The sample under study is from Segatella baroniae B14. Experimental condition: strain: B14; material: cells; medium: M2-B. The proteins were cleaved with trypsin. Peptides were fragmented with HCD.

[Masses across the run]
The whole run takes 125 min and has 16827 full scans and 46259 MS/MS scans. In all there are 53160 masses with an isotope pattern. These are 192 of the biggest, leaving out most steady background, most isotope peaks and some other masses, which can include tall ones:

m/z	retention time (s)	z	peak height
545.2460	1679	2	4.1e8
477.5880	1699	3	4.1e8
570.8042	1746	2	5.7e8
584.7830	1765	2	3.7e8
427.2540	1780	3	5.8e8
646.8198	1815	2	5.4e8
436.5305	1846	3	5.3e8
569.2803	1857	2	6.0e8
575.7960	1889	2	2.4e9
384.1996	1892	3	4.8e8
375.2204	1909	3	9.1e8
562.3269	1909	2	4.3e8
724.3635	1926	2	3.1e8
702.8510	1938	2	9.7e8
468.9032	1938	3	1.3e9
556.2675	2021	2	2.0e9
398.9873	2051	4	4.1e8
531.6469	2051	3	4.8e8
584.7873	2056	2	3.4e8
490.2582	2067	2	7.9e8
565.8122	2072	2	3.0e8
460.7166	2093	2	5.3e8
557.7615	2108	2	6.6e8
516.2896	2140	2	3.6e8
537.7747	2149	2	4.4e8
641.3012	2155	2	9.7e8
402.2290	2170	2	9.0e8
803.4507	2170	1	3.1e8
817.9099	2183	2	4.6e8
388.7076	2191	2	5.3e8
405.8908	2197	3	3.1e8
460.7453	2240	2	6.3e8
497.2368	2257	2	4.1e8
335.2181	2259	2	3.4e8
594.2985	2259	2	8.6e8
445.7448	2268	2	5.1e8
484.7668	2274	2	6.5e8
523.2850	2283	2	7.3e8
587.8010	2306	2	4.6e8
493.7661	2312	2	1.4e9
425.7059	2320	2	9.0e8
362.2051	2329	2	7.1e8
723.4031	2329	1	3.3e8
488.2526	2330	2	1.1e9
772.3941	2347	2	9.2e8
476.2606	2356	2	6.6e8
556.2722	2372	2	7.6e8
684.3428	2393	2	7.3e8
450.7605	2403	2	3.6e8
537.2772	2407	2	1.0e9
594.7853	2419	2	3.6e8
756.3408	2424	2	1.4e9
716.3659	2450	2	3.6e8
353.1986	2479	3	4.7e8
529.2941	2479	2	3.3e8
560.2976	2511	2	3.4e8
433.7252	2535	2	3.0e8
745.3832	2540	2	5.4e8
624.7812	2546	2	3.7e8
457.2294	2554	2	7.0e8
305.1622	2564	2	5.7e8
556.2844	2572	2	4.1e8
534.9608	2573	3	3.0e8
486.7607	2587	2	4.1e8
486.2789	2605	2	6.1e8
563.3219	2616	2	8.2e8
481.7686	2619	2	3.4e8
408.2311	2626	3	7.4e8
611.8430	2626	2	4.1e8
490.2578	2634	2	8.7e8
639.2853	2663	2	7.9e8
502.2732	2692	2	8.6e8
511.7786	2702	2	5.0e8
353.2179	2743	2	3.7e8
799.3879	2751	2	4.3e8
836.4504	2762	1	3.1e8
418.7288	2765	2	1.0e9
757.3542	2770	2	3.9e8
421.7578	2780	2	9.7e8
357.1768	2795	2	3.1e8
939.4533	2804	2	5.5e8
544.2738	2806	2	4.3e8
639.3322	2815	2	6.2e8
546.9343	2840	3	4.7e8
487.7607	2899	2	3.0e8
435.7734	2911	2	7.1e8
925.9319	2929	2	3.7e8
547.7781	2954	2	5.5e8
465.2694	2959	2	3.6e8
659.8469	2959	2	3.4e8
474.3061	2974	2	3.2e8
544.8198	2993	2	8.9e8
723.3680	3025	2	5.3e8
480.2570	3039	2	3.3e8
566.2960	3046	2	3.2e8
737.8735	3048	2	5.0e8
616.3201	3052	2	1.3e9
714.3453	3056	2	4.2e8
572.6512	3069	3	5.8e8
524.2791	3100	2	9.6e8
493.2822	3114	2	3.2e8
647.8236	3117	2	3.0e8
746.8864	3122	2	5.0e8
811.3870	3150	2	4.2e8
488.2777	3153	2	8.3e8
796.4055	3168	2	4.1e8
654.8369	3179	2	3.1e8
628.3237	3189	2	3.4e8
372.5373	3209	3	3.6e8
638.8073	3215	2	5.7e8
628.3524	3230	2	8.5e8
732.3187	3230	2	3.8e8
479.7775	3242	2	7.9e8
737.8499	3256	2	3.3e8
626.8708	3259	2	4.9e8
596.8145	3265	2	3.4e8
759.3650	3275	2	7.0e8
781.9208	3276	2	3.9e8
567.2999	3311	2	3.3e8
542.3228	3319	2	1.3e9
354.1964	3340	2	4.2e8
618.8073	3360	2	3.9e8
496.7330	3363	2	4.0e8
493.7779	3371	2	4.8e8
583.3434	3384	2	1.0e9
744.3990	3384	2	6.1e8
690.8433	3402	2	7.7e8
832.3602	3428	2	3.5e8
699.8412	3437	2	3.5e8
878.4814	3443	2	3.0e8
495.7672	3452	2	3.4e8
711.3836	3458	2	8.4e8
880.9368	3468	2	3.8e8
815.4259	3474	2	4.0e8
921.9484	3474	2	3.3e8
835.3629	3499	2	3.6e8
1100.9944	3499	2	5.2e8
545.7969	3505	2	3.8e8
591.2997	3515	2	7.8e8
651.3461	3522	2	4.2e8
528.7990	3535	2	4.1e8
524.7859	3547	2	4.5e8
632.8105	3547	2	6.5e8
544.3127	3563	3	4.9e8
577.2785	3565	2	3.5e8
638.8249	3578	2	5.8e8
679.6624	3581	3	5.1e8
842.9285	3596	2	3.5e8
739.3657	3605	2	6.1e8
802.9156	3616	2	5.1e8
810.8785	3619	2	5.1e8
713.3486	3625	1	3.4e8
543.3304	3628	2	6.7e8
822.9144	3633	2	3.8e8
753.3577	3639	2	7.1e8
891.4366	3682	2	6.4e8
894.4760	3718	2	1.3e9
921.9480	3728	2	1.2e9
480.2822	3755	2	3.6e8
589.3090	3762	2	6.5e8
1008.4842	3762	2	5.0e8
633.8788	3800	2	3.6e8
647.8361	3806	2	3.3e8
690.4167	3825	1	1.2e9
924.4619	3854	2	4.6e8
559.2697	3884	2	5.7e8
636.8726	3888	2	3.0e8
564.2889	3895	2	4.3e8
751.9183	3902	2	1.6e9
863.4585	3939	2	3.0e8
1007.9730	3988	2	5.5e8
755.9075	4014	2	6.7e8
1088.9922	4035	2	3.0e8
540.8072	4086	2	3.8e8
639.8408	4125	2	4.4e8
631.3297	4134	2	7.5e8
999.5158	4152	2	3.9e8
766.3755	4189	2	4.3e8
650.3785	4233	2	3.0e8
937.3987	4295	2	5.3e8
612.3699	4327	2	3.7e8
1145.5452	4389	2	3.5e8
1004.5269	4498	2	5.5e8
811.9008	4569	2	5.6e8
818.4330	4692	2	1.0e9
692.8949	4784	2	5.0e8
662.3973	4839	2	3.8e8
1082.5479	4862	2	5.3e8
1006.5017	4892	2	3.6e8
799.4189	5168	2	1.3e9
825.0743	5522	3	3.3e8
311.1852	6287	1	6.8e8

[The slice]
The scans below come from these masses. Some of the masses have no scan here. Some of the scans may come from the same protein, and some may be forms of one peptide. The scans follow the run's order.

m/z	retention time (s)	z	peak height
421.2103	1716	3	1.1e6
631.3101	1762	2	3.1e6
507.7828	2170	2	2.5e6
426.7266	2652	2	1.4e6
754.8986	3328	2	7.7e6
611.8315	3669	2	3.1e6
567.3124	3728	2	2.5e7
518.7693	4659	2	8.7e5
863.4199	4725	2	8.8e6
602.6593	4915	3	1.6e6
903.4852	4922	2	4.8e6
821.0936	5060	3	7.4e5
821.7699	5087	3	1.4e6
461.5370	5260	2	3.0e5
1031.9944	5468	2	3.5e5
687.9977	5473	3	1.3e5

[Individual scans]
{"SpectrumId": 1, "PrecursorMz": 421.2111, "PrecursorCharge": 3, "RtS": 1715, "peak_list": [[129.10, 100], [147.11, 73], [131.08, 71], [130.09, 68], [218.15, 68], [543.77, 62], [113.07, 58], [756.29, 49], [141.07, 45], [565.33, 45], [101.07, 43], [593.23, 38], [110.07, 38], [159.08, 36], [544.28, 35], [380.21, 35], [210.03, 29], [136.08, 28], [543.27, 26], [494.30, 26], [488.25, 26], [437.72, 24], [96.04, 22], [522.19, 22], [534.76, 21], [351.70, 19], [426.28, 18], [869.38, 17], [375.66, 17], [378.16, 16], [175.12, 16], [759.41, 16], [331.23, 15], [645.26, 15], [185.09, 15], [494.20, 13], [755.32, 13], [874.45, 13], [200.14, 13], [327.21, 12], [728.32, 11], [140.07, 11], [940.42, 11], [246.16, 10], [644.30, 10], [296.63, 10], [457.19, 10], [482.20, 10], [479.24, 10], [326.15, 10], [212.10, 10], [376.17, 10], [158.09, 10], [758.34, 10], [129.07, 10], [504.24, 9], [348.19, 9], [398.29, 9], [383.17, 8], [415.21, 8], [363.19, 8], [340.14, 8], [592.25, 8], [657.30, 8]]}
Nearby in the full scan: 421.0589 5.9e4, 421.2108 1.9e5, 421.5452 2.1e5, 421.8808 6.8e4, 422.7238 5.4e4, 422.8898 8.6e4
Peak annotations: {"147.11": "y1", "218.15": "y2", "331.23": "y3", "494.30": "y4", "565.33": "y5", "351.70": "y6(2+)", "759.41": "y7", "380.21": "y7(2+)", "874.45": "y8", "437.72": "y8(2+)", "488.25": "y9(2+)", "159.08": "b2", "129.10": "y1-H2O", "130.09": "y1-NH3", "200.14": "y2-H2O", "479.24": "y9-H2O(2+)", "543.27": "y10-H2O(2+)", "543.77": "y10-NH3(2+)", "141.07": "b2-H2O", "340.14": "b7-H2O(2+)", "375.66": "b8-H2O(2+)", "457.19": "b9-H2O(2+)", "131.08": "a2", "415.21": "p-H2O(3+)", "348.19": "internal AYI", "101.07": "imm Q", "110.07": "imm H", "136.08": "imm Y"}
Proposed peptide: GTQTDGHAYIAK [99%]

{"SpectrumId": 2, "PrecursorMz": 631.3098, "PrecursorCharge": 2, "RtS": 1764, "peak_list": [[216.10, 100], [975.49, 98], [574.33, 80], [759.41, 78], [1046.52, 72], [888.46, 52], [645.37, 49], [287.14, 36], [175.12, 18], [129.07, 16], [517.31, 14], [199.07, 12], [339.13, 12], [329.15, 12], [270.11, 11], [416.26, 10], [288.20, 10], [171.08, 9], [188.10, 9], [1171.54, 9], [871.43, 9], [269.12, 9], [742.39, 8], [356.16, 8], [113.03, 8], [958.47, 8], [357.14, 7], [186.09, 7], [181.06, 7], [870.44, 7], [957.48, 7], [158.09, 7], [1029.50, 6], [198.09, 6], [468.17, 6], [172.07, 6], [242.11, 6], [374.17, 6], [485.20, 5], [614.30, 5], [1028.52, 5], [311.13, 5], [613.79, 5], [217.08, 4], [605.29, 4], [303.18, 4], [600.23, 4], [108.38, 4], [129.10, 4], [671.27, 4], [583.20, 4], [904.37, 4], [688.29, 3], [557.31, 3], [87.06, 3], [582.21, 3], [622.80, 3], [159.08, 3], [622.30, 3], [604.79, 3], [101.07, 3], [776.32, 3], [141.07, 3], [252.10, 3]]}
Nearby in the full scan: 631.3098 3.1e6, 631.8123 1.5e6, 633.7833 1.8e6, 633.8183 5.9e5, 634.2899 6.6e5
Peak annotations: {"759.41": "y7", "975.49": "y9", "159.08": "b2", "287.14": "b3", "129.10": "y1-H2O", "742.39": "y7-NH3", "957.48": "y9-H2O", "958.47": "y9-NH3", "141.07": "b2-H2O", "269.12": "b3-H2O", "270.11": "b3-NH3", "485.20": "b5-H2O", "622.30": "p-H2O(2+)", "622.80": "p-NH3(2+)", "101.07": "imm Q"}
Proposed peptide: GTQTDGHAYIAK [75%]

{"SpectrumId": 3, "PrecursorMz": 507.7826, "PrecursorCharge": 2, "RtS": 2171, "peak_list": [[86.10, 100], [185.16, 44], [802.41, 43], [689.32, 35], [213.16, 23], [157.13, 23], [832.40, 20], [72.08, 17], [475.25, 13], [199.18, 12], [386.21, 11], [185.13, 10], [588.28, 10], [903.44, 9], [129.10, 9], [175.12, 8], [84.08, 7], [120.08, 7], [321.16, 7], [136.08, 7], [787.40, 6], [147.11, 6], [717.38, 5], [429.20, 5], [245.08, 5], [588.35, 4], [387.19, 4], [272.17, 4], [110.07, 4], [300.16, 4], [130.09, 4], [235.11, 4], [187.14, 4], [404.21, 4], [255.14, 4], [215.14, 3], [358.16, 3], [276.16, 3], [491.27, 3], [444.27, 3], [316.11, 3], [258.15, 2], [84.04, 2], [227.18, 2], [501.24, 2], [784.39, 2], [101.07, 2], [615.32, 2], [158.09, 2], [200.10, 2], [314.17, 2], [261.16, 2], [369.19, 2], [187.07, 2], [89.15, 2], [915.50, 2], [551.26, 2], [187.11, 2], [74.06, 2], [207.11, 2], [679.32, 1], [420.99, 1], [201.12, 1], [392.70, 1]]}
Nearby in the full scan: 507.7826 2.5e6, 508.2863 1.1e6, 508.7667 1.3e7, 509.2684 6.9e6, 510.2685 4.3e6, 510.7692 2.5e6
Peak annotations: {"175.12": "y1", "272.17": "y2", "386.21": "y3", "501.24": "y4", "588.28": "y5", "689.32": "y6", "802.41": "y7", "213.16": "b2", "158.09": "y1-NH3", "255.14": "y2-NH3", "369.19": "y3-NH3", "784.39": "y7-H2O", "392.70": "y7-H2O(2+)", "185.16": "a2", "187.14": "internal IT-CO", "199.18": "internal II-CO", "215.14": "internal IT", "227.18": "internal II", "72.08": "imm V", "74.06": "imm T", "86.10": "imm L/I"}
Proposed peptide: VIITSDNPR [99%]
Probably co-isolated: LADEIAQEK, charge 2, m/z 508.77; its peaks: y1 147.11, b2 185.13, b3 300.16, y3 404.21, b4 429.20, y4 475.25, y6 717.38, y7 832.40, y8 903.44

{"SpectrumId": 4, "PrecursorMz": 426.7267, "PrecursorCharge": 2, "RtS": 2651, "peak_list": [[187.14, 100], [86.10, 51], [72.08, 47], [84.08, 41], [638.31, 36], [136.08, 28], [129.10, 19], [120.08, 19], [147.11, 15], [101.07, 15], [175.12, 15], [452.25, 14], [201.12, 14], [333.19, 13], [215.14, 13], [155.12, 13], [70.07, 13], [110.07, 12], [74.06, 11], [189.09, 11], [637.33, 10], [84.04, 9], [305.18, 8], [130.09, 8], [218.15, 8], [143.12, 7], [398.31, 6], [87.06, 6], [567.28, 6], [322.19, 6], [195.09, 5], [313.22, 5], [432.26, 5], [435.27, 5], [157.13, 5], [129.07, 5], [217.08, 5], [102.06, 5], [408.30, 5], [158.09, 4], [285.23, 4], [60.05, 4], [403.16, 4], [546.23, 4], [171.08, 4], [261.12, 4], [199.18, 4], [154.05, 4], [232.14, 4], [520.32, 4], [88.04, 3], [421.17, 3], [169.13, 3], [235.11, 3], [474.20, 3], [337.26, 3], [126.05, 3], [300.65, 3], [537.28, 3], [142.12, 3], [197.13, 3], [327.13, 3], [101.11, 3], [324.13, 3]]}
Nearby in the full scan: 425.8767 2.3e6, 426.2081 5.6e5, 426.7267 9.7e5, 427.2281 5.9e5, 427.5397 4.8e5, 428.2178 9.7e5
Peak annotations: {"147.11": "y1", "218.15": "y2", "305.18": "y3", "452.25": "y4", "567.28": "y5", "638.31": "y6", "215.14": "b2", "129.10": "y1-H2O", "130.09": "y1-NH3", "201.12": "y2-NH3", "197.13": "b2-H2O", "74.06": "a1", "187.14": "a2", "235.11": "internal FS", "421.17": "internal ADFS", "60.05": "imm S", "84.08": "imm K-NH3", "86.10": "imm L/I", "88.04": "imm D", "101.11": "imm K", "120.08": "imm F"}
Proposed peptide: TLADFSAK [99%]

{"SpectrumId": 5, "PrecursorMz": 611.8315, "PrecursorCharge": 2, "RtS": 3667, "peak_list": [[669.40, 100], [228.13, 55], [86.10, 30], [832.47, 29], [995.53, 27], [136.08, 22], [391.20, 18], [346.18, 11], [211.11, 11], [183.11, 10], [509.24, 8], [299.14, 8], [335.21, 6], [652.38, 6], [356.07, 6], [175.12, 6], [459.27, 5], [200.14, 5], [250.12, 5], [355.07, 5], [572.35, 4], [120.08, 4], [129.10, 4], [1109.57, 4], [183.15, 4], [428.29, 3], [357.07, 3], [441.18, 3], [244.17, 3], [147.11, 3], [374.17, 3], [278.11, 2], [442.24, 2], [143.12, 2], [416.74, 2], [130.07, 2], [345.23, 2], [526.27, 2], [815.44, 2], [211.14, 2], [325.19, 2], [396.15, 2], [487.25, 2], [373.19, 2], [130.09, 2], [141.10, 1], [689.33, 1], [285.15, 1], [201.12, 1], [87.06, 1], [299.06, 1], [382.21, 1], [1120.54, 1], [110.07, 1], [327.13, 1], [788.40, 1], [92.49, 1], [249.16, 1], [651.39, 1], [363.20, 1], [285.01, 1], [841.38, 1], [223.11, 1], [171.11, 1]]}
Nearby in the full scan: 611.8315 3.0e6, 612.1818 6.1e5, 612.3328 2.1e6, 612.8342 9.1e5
Peak annotations: {"175.12": "y1", "345.23": "y3", "459.27": "y4", "572.35": "y5", "669.40": "y6", "335.21": "y6(2+)", "832.47": "y7", "416.74": "y7(2+)", "995.53": "y8", "1109.57": "y9", "228.13": "b2", "391.20": "b3", "442.24": "y4-NH3", "652.38": "y6-NH3", "815.44": "y7-NH3", "211.11": "b2-NH3", "373.19": "b3-H2O", "374.17": "b3-NH3", "200.14": "a2", "363.20": "a3", "143.12": "internal GL-CO", "171.11": "internal GL", "183.15": "internal PI-CO", "211.14": "internal PI", "250.12": "internal NY-CO", "278.11": "internal NY", "285.15": "internal ING", "299.14": "internal YY-CO", "325.19": "internal PIN", "327.13": "internal YY", "441.18": "internal NYY", "86.10": "imm L/I", "87.06": "imm N", "136.08": "imm Y"}
Proposed peptide: LNYYPINGLR [99%]

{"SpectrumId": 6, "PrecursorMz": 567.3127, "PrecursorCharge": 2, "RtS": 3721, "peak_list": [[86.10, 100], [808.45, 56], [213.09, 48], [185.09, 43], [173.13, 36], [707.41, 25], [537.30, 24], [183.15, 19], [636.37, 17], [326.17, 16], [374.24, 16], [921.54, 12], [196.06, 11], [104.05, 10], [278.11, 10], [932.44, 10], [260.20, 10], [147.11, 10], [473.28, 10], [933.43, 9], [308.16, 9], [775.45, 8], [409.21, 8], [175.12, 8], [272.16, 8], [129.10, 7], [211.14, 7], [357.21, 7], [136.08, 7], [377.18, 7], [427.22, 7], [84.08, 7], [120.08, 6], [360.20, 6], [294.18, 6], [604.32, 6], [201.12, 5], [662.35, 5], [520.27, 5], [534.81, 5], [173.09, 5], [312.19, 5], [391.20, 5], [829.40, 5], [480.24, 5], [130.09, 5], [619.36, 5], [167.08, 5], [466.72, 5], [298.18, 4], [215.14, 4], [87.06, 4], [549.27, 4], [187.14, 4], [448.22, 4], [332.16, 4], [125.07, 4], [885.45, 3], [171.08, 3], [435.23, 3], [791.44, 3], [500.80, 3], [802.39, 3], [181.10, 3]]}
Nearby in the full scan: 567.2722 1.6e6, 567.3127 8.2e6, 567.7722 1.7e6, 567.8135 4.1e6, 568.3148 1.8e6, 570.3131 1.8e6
Peak annotations: {"147.11": "y1", "260.20": "y2", "374.24": "y3", "537.30": "y4", "636.37": "y5", "707.41": "y6", "808.45": "y7", "921.54": "y8", "213.09": "b2", "326.17": "b3", "427.22": "b4", "129.10": "y1-H2O", "130.09": "y1-NH3", "357.21": "y3-NH3", "520.27": "y4-NH3", "500.80": "y9-H2O(2+)", "308.16": "b3-H2O", "409.21": "b4-H2O", "480.24": "b5-H2O", "185.09": "a2", "298.18": "a3", "173.09": "internal TA", "183.15": "internal PI-CO", "187.14": "internal IT-CO", "211.14": "internal PI", "215.14": "internal IT", "278.11": "internal YN", "294.18": "internal PIT-H2O", "312.19": "internal PIT", "377.18": "internal VYN", "391.20": "internal YNL", "435.23": "internal TAVY", "448.22": "internal AVYN", "84.08": "imm K-NH3", "86.10": "imm L/I", "87.06": "imm N", "136.08": "imm Y"}
Proposed peptide: DPITAVYNLK [99%]

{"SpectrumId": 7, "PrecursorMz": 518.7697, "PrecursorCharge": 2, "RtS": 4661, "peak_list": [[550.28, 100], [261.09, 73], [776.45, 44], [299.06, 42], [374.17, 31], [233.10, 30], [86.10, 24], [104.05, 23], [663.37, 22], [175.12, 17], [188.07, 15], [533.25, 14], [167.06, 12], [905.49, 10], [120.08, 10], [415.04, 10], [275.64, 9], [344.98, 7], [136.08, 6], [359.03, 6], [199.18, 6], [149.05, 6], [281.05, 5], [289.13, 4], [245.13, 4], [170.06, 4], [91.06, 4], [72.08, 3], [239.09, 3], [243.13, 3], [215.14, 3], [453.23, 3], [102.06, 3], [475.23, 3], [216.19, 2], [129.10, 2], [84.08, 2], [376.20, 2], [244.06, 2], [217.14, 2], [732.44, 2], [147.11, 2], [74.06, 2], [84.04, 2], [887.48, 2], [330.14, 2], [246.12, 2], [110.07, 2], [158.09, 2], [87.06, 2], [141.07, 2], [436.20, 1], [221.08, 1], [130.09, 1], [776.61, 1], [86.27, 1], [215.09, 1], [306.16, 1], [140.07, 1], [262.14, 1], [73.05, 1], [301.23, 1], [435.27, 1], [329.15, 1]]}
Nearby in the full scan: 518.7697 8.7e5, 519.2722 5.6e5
Peak annotations: {"175.12": "y1", "306.16": "y2", "453.23": "y3", "550.28": "y4", "275.64": "y4(2+)", "663.37": "y5", "776.45": "y6", "905.49": "y7", "261.09": "b2", "374.17": "b3", "158.09": "y1-NH3", "289.13": "y2-NH3", "436.20": "y3-NH3", "533.25": "y4-NH3", "887.48": "y7-H2O", "233.10": "a2", "215.14": "internal EL-CO", "217.14": "internal PF-CO", "243.13": "internal EL", "245.13": "internal PF", "84.04": "imm E-H2O", "86.10": "imm L/I", "102.06": "imm E", "104.05": "imm M", "120.08": "imm F"}
Proposed peptide: MELIPFMR [99%]

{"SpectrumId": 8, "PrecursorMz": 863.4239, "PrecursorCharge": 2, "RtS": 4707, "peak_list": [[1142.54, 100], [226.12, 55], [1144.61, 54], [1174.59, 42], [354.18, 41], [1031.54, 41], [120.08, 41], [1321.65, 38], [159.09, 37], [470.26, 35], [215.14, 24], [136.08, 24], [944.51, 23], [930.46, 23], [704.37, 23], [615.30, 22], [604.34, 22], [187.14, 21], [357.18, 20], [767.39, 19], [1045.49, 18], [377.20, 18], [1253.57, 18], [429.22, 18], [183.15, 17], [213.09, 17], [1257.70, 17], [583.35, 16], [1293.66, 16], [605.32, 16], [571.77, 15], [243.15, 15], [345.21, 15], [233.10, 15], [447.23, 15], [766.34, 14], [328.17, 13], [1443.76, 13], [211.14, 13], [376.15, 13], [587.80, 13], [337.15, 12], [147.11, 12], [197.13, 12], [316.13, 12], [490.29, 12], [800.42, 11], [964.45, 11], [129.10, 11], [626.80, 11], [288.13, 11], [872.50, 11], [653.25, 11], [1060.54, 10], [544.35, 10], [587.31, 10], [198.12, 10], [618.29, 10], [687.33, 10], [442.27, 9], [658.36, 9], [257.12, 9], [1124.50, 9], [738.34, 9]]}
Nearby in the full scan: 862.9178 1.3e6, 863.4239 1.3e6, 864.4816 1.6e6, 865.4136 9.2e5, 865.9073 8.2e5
Peak annotations: no assignments
Proposed peptide: unassigned
A peptide near this m/z would explain some peaks: GIIDAILSGDIDKAPTK, charge 2, m/z 863.98; its peaks: y1 147.11, y3 345.21, b5 470.26, y5 544.35, b6 583.35, y9 944.51, y10 1031.54, y12 1257.70, y14 1443.76

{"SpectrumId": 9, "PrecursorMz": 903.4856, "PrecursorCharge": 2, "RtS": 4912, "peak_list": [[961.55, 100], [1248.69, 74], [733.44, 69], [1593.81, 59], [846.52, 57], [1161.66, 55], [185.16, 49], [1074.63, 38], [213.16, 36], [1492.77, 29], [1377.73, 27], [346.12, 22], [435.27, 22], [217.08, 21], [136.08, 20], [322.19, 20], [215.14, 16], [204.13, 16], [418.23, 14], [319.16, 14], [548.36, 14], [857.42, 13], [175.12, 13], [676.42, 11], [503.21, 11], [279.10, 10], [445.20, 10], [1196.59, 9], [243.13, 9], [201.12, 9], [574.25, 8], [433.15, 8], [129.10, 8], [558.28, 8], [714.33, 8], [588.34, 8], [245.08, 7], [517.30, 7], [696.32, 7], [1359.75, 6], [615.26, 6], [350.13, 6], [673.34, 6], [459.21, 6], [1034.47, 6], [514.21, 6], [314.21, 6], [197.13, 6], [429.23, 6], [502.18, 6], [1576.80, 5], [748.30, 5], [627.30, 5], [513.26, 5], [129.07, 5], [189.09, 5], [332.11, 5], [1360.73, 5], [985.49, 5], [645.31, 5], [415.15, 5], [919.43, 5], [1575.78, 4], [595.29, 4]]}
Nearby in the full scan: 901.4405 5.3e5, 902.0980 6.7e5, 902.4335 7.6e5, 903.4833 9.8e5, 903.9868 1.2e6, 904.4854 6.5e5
Peak annotations: {"175.12": "y1", "322.19": "y2", "435.27": "y3", "548.36": "y4", "676.42": "y5", "733.44": "y6", "846.52": "y7", "961.55": "y8", "1074.63": "y9", "1161.66": "y10", "1248.69": "y11", "1377.73": "y12", "1492.77": "y13", "1593.81": "y14", "213.16": "b2", "314.21": "b3", "429.23": "b4", "558.28": "b5", "645.31": "b6", "1576.80": "y14-NH3", "627.30": "b6-H2O", "714.33": "b7-H2O", "185.16": "a2", "189.09": "internal TD-CO", "201.12": "internal VT", "217.08": "internal TD", "245.08": "internal DE", "332.11": "internal DES", "346.12": "internal TDE", "433.15": "internal TDES", "445.20": "internal VTDE"}
Proposed peptide: IVTDESSIDLGQILFR [99%]

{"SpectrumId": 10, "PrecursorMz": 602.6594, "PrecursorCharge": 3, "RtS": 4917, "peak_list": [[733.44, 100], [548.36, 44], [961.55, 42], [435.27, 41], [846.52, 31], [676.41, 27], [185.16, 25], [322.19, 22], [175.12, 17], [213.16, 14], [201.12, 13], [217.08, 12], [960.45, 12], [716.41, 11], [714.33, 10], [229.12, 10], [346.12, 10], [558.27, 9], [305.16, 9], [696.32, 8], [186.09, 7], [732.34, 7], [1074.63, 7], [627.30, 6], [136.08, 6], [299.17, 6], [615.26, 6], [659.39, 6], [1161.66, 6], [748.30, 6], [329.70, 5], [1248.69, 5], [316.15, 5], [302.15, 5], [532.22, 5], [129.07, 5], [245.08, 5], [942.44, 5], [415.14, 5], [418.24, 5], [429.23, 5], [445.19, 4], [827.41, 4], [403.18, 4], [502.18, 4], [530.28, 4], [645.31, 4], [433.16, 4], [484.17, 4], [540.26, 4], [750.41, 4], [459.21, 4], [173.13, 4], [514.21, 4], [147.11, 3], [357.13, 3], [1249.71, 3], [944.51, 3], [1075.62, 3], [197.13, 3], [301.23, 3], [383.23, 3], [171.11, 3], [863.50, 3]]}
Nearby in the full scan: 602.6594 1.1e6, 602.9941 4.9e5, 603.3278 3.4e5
The same neutral mass as scan 9, at another charge and at about the same time. Recurring here: scan 9's y4, y5, y6, y7, y8, y9, y10 and y11.
Peak annotations: {"175.12": "y1", "322.19": "y2", "435.27": "y3", "548.36": "y4", "676.41": "y5", "733.44": "y6", "846.52": "y7", "961.55": "y8", "1074.63": "y9", "1161.66": "y10", "1248.69": "y11", "213.16": "b2", "429.23": "b4", "558.27": "b5", "645.31": "b6", "732.34": "b7", "960.45": "b9", "305.16": "y2-NH3", "418.24": "y3-NH3", "659.39": "y5-NH3", "716.41": "y6-NH3", "540.26": "b5-H2O", "627.30": "b6-H2O", "714.33": "b7-H2O", "827.41": "b8-H2O", "942.44": "b9-H2O", "185.16": "a2", "530.28": "a5", "171.11": "internal LG", "173.13": "internal VT-CO", "186.09": "internal GQ", "201.12": "internal VT", "217.08": "internal TD", "229.12": "internal ID", "245.08": "internal DE", "299.17": "internal LGQ", "316.15": "internal VTD", "346.12": "internal TDE", "403.18": "internal SSID", "433.16": "internal TDES", "445.19": "internal VTDE"}
Proposed peptide: IVTDESSIDLGQILFR [99%]

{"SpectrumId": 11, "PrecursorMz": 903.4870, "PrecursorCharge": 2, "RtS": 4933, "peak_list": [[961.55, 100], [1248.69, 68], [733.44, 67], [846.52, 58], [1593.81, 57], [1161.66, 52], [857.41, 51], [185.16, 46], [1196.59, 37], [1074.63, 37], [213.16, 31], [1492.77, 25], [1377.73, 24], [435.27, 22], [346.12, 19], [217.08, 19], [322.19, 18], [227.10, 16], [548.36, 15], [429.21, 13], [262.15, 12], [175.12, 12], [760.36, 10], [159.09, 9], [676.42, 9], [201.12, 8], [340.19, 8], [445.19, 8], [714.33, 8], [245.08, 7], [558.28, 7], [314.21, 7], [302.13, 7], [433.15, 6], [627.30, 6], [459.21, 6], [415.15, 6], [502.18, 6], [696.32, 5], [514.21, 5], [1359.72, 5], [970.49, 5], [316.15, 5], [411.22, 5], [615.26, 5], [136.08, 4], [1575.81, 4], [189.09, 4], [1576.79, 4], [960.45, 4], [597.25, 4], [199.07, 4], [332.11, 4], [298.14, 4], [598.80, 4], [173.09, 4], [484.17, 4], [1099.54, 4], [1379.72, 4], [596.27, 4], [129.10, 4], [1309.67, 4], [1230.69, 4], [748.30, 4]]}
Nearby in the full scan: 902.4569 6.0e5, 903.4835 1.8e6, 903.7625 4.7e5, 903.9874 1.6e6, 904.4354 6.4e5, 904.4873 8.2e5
The same precursor as scan 9 and at about the same time. Shared peaks include scan 9's y7, y8, y9, y10, y11, y12, y13 and y14.
Peak annotations: {"175.12": "y1", "322.19": "y2", "435.27": "y3", "548.36": "y4", "676.42": "y5", "733.44": "y6", "846.52": "y7", "961.55": "y8", "1074.63": "y9", "1161.66": "y10", "1248.69": "y11", "1377.73": "y12", "1492.77": "y13", "1593.81": "y14", "213.16": "b2", "314.21": "b3", "558.28": "b5", "960.45": "b9", "1230.69": "y11-H2O", "1359.72": "y12-H2O", "1575.81": "y14-H2O", "1576.79": "y14-NH3", "411.22": "b4-H2O", "627.30": "b6-H2O", "714.33": "b7-H2O", "185.16": "a2", "189.09": "internal TD-CO", "199.07": "internal TD-H2O", "201.12": "internal VT", "217.08": "internal TD", "245.08": "internal DE", "298.14": "internal VTD-H2O", "316.15": "internal VTD", "332.11": "internal DES", "346.12": "internal TDE", "433.15": "internal TDES", "445.19": "internal VTDE"}
Proposed peptide: IVTDESSIDLGQILFR [99%]

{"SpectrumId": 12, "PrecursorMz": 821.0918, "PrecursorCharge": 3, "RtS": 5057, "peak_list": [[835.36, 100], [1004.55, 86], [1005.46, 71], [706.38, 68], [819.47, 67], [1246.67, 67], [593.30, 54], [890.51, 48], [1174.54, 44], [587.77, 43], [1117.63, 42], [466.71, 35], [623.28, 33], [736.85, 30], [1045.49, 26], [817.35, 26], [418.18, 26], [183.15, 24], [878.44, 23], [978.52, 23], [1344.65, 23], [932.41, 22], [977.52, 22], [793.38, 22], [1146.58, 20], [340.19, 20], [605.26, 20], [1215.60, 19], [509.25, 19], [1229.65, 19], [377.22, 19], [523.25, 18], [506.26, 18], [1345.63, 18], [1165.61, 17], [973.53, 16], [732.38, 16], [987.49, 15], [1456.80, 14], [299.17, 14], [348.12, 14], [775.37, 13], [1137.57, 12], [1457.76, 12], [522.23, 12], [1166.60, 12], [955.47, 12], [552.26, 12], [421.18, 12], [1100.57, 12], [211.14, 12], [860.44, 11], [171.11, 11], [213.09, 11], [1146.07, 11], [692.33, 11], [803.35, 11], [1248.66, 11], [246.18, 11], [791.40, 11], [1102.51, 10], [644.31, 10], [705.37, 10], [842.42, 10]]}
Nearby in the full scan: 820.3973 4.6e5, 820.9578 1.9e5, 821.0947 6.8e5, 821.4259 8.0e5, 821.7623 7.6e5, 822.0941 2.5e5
Peak annotations: {"246.18": "y2", "377.22": "y3", "506.26": "y4", "593.30": "y5", "706.38": "y6", "819.47": "y7", "890.51": "y8", "1004.55": "y9", "1117.63": "y10", "1246.67": "y11", "1456.80": "y13", "171.11": "b2", "692.33": "b7", "793.38": "b8", "1005.46": "b10", "1102.51": "b11", "1215.60": "b12", "1344.65": "b13", "1229.65": "y11-NH3", "1137.57": "y21-NH3(2+)", "775.37": "b8-H2O", "183.15": "internal PI-CO", "211.14": "internal PI", "213.09": "internal PD", "299.17": "internal LNA", "340.19": "internal PIE", "348.12": "internal SEM", "421.18": "internal PADH", "522.23": "internal PADHT", "623.28": "internal PADHTT"}
Proposed peptide: AVPADHTTPDPIELNALLSEMVK [99%]

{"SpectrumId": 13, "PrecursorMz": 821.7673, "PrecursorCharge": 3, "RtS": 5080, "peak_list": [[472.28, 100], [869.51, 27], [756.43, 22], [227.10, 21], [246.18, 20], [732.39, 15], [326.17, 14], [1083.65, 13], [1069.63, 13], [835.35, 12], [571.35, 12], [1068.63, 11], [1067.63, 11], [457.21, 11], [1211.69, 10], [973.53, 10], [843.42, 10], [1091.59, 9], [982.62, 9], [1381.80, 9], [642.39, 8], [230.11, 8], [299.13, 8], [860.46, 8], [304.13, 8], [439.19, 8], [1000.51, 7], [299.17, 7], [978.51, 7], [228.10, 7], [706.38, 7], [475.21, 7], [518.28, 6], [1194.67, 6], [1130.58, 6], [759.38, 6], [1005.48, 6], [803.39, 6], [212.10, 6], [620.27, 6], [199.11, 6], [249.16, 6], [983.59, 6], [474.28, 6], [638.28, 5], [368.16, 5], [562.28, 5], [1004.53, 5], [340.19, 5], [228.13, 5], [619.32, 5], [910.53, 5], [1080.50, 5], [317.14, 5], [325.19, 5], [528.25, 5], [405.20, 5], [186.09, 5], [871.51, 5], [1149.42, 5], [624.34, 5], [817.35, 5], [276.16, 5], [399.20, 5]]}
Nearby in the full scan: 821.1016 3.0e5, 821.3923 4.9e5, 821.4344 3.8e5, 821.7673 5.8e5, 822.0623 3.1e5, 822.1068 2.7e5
Peak annotations: {"246.18": "y2", "706.38": "y6", "1004.53": "y9", "978.51": "b19(2+)"}
Proposed peptide: AVPADHTTPDPIELNALLSEMVK selected as M+2 [45%]

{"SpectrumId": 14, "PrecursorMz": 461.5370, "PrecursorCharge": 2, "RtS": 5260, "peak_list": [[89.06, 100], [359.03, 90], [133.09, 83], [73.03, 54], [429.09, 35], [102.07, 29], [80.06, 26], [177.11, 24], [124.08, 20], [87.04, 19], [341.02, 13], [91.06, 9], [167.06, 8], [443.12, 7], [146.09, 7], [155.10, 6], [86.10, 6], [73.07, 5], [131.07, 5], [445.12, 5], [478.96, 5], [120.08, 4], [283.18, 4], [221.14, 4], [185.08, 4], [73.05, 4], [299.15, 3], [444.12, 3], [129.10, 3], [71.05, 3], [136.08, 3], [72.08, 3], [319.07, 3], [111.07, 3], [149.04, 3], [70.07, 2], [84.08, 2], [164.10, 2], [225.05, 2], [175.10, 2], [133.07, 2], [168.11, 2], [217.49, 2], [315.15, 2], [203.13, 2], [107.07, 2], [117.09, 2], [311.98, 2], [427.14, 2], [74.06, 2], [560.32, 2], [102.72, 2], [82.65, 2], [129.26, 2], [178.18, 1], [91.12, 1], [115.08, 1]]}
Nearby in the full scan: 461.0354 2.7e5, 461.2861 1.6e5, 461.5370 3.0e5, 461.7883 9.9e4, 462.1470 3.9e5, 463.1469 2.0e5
Peak annotations: no assignments
Proposed peptide: not identified

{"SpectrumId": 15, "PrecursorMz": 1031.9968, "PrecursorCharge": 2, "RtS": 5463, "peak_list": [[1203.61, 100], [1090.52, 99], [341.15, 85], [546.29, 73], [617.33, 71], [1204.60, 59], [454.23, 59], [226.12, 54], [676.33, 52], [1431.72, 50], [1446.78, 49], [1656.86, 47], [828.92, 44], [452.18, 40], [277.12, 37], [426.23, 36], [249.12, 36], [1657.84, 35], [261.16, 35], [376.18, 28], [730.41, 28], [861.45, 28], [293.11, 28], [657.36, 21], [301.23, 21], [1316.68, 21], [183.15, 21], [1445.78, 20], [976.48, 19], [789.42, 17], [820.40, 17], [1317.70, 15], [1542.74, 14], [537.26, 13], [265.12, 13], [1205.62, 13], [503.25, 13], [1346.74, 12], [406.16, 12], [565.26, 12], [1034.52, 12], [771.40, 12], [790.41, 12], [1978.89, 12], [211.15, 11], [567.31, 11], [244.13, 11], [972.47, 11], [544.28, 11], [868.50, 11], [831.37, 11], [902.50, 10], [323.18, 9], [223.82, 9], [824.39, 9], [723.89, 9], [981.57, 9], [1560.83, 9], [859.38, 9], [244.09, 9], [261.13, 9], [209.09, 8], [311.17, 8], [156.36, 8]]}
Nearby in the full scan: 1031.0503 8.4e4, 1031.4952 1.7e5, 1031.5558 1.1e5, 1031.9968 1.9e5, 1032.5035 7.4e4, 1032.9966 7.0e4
Peak annotations: {"261.16": "y2", "376.18": "y3", "546.29": "y5", "617.33": "y6", "730.41": "y7", "861.45": "y8", "976.48": "y9", "1090.52": "y10", "1203.61": "y11", "1316.68": "y12", "1431.72": "y13", "828.92": "y15(2+)", "277.12": "b2", "406.16": "b3", "859.38": "b7", "972.47": "b8", "244.13": "y2-NH3", "1542.74": "y14-NH3", "771.40": "y14-H2O(2+)", "820.40": "y15-NH3(2+)", "249.12": "a2", "226.12": "internal PQ", "244.09": "internal QD", "341.15": "internal PQD", "454.23": "internal PQDI", "567.31": "internal PQDII"}
Proposed peptide: FEEPQDIINDMLAGLDNK selected as M+1 [99%]

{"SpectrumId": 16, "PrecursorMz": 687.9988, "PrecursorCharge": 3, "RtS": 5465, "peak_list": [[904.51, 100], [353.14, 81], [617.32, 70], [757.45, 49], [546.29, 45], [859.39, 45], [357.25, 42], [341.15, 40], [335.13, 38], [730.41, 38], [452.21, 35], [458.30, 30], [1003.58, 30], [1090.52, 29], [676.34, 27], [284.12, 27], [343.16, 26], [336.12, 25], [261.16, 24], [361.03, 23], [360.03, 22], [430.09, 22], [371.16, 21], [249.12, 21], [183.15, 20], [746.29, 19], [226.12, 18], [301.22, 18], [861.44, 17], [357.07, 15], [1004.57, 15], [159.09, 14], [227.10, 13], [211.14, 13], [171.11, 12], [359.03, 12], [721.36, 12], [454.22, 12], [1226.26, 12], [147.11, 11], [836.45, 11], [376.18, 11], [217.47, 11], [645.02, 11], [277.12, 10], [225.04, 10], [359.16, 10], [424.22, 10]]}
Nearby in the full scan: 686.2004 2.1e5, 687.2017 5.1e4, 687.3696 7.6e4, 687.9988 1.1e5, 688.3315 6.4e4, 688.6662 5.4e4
Peak annotations: {"147.11": "y1", "261.16": "y2", "376.18": "y3", "546.29": "y5", "617.32": "y6", "730.41": "y7", "861.44": "y8", "1090.52": "y10", "277.12": "b2", "746.29": "b6", "859.39": "b7", "359.16": "y3-NH3", "249.12": "a2", "341.15": "internal PQD", "343.16": "internal IND"}
Proposed peptide: FEEPQDIINDMLAGLDNK [99%]

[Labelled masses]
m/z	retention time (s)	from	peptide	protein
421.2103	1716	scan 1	GTQTDGHAYIAK	murE
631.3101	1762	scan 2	GTQTDGHAYIAK (uncertain)	murE, if the peptide is right
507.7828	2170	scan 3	VIITSDNPR	murE
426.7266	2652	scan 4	TLADFSAK	murE
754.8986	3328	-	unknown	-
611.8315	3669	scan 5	LNYYPINGLR	Uncharacterized protein (D8DTR8)
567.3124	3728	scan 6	DPITAVYNLK	HYDIN/VesB/CFA65-like Ig-like domain-containing protein (D8DVM6)
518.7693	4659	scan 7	MELIPFMR	Uncharacterized protein (D8DTR8)
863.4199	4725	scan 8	unknown	-
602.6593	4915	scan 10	IVTDESSIDLGQILFR	HYDIN/VesB/CFA65-like Ig-like domain-containing protein (D8DVM6)
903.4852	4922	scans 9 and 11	IVTDESSIDLGQILFR	HYDIN/VesB/CFA65-like Ig-like domain-containing protein (D8DVM6)
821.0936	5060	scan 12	AVPADHTTPDPIELNALLSEMVK	murE
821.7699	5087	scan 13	AVPADHTTPDPIELNALLSEMVK selected as M+2 (only a guess)	murE, if the peptide is right
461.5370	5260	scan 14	unknown	-
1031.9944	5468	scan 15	FEEPQDIINDMLAGLDNK selected as M+1	murE
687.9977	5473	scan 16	FEEPQDIINDMLAGLDNK	murE

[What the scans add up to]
- Scans 1, 3, 4, 12, 15 and 16: 5 peptides of UDP-N-acetylmuramoyl-L-alanyl-D-glutamate--2,6-diaminopimelate ligase (murE, D8DU95, Segatella baroniae). These scans cover residues 44-55, 147-169, 260-267 and 397-423 of its 487 residues. Scans 2 and 13 may belong here too.
- Scans 5 and 7: 2 peptides of Uncharacterized protein (PBR_1502, D8DTR8, Segatella baroniae). These scans cover residues 244-253 and 330-337 of its 400 residues.
- Scans 6, 9, 10 and 11: 2 peptides of HYDIN/VesB/CFA65-like Ig-like domain-containing protein (PBR_1633, D8DVM6, Segatella baroniae). These scans cover residues 24-49 of its 357 residues.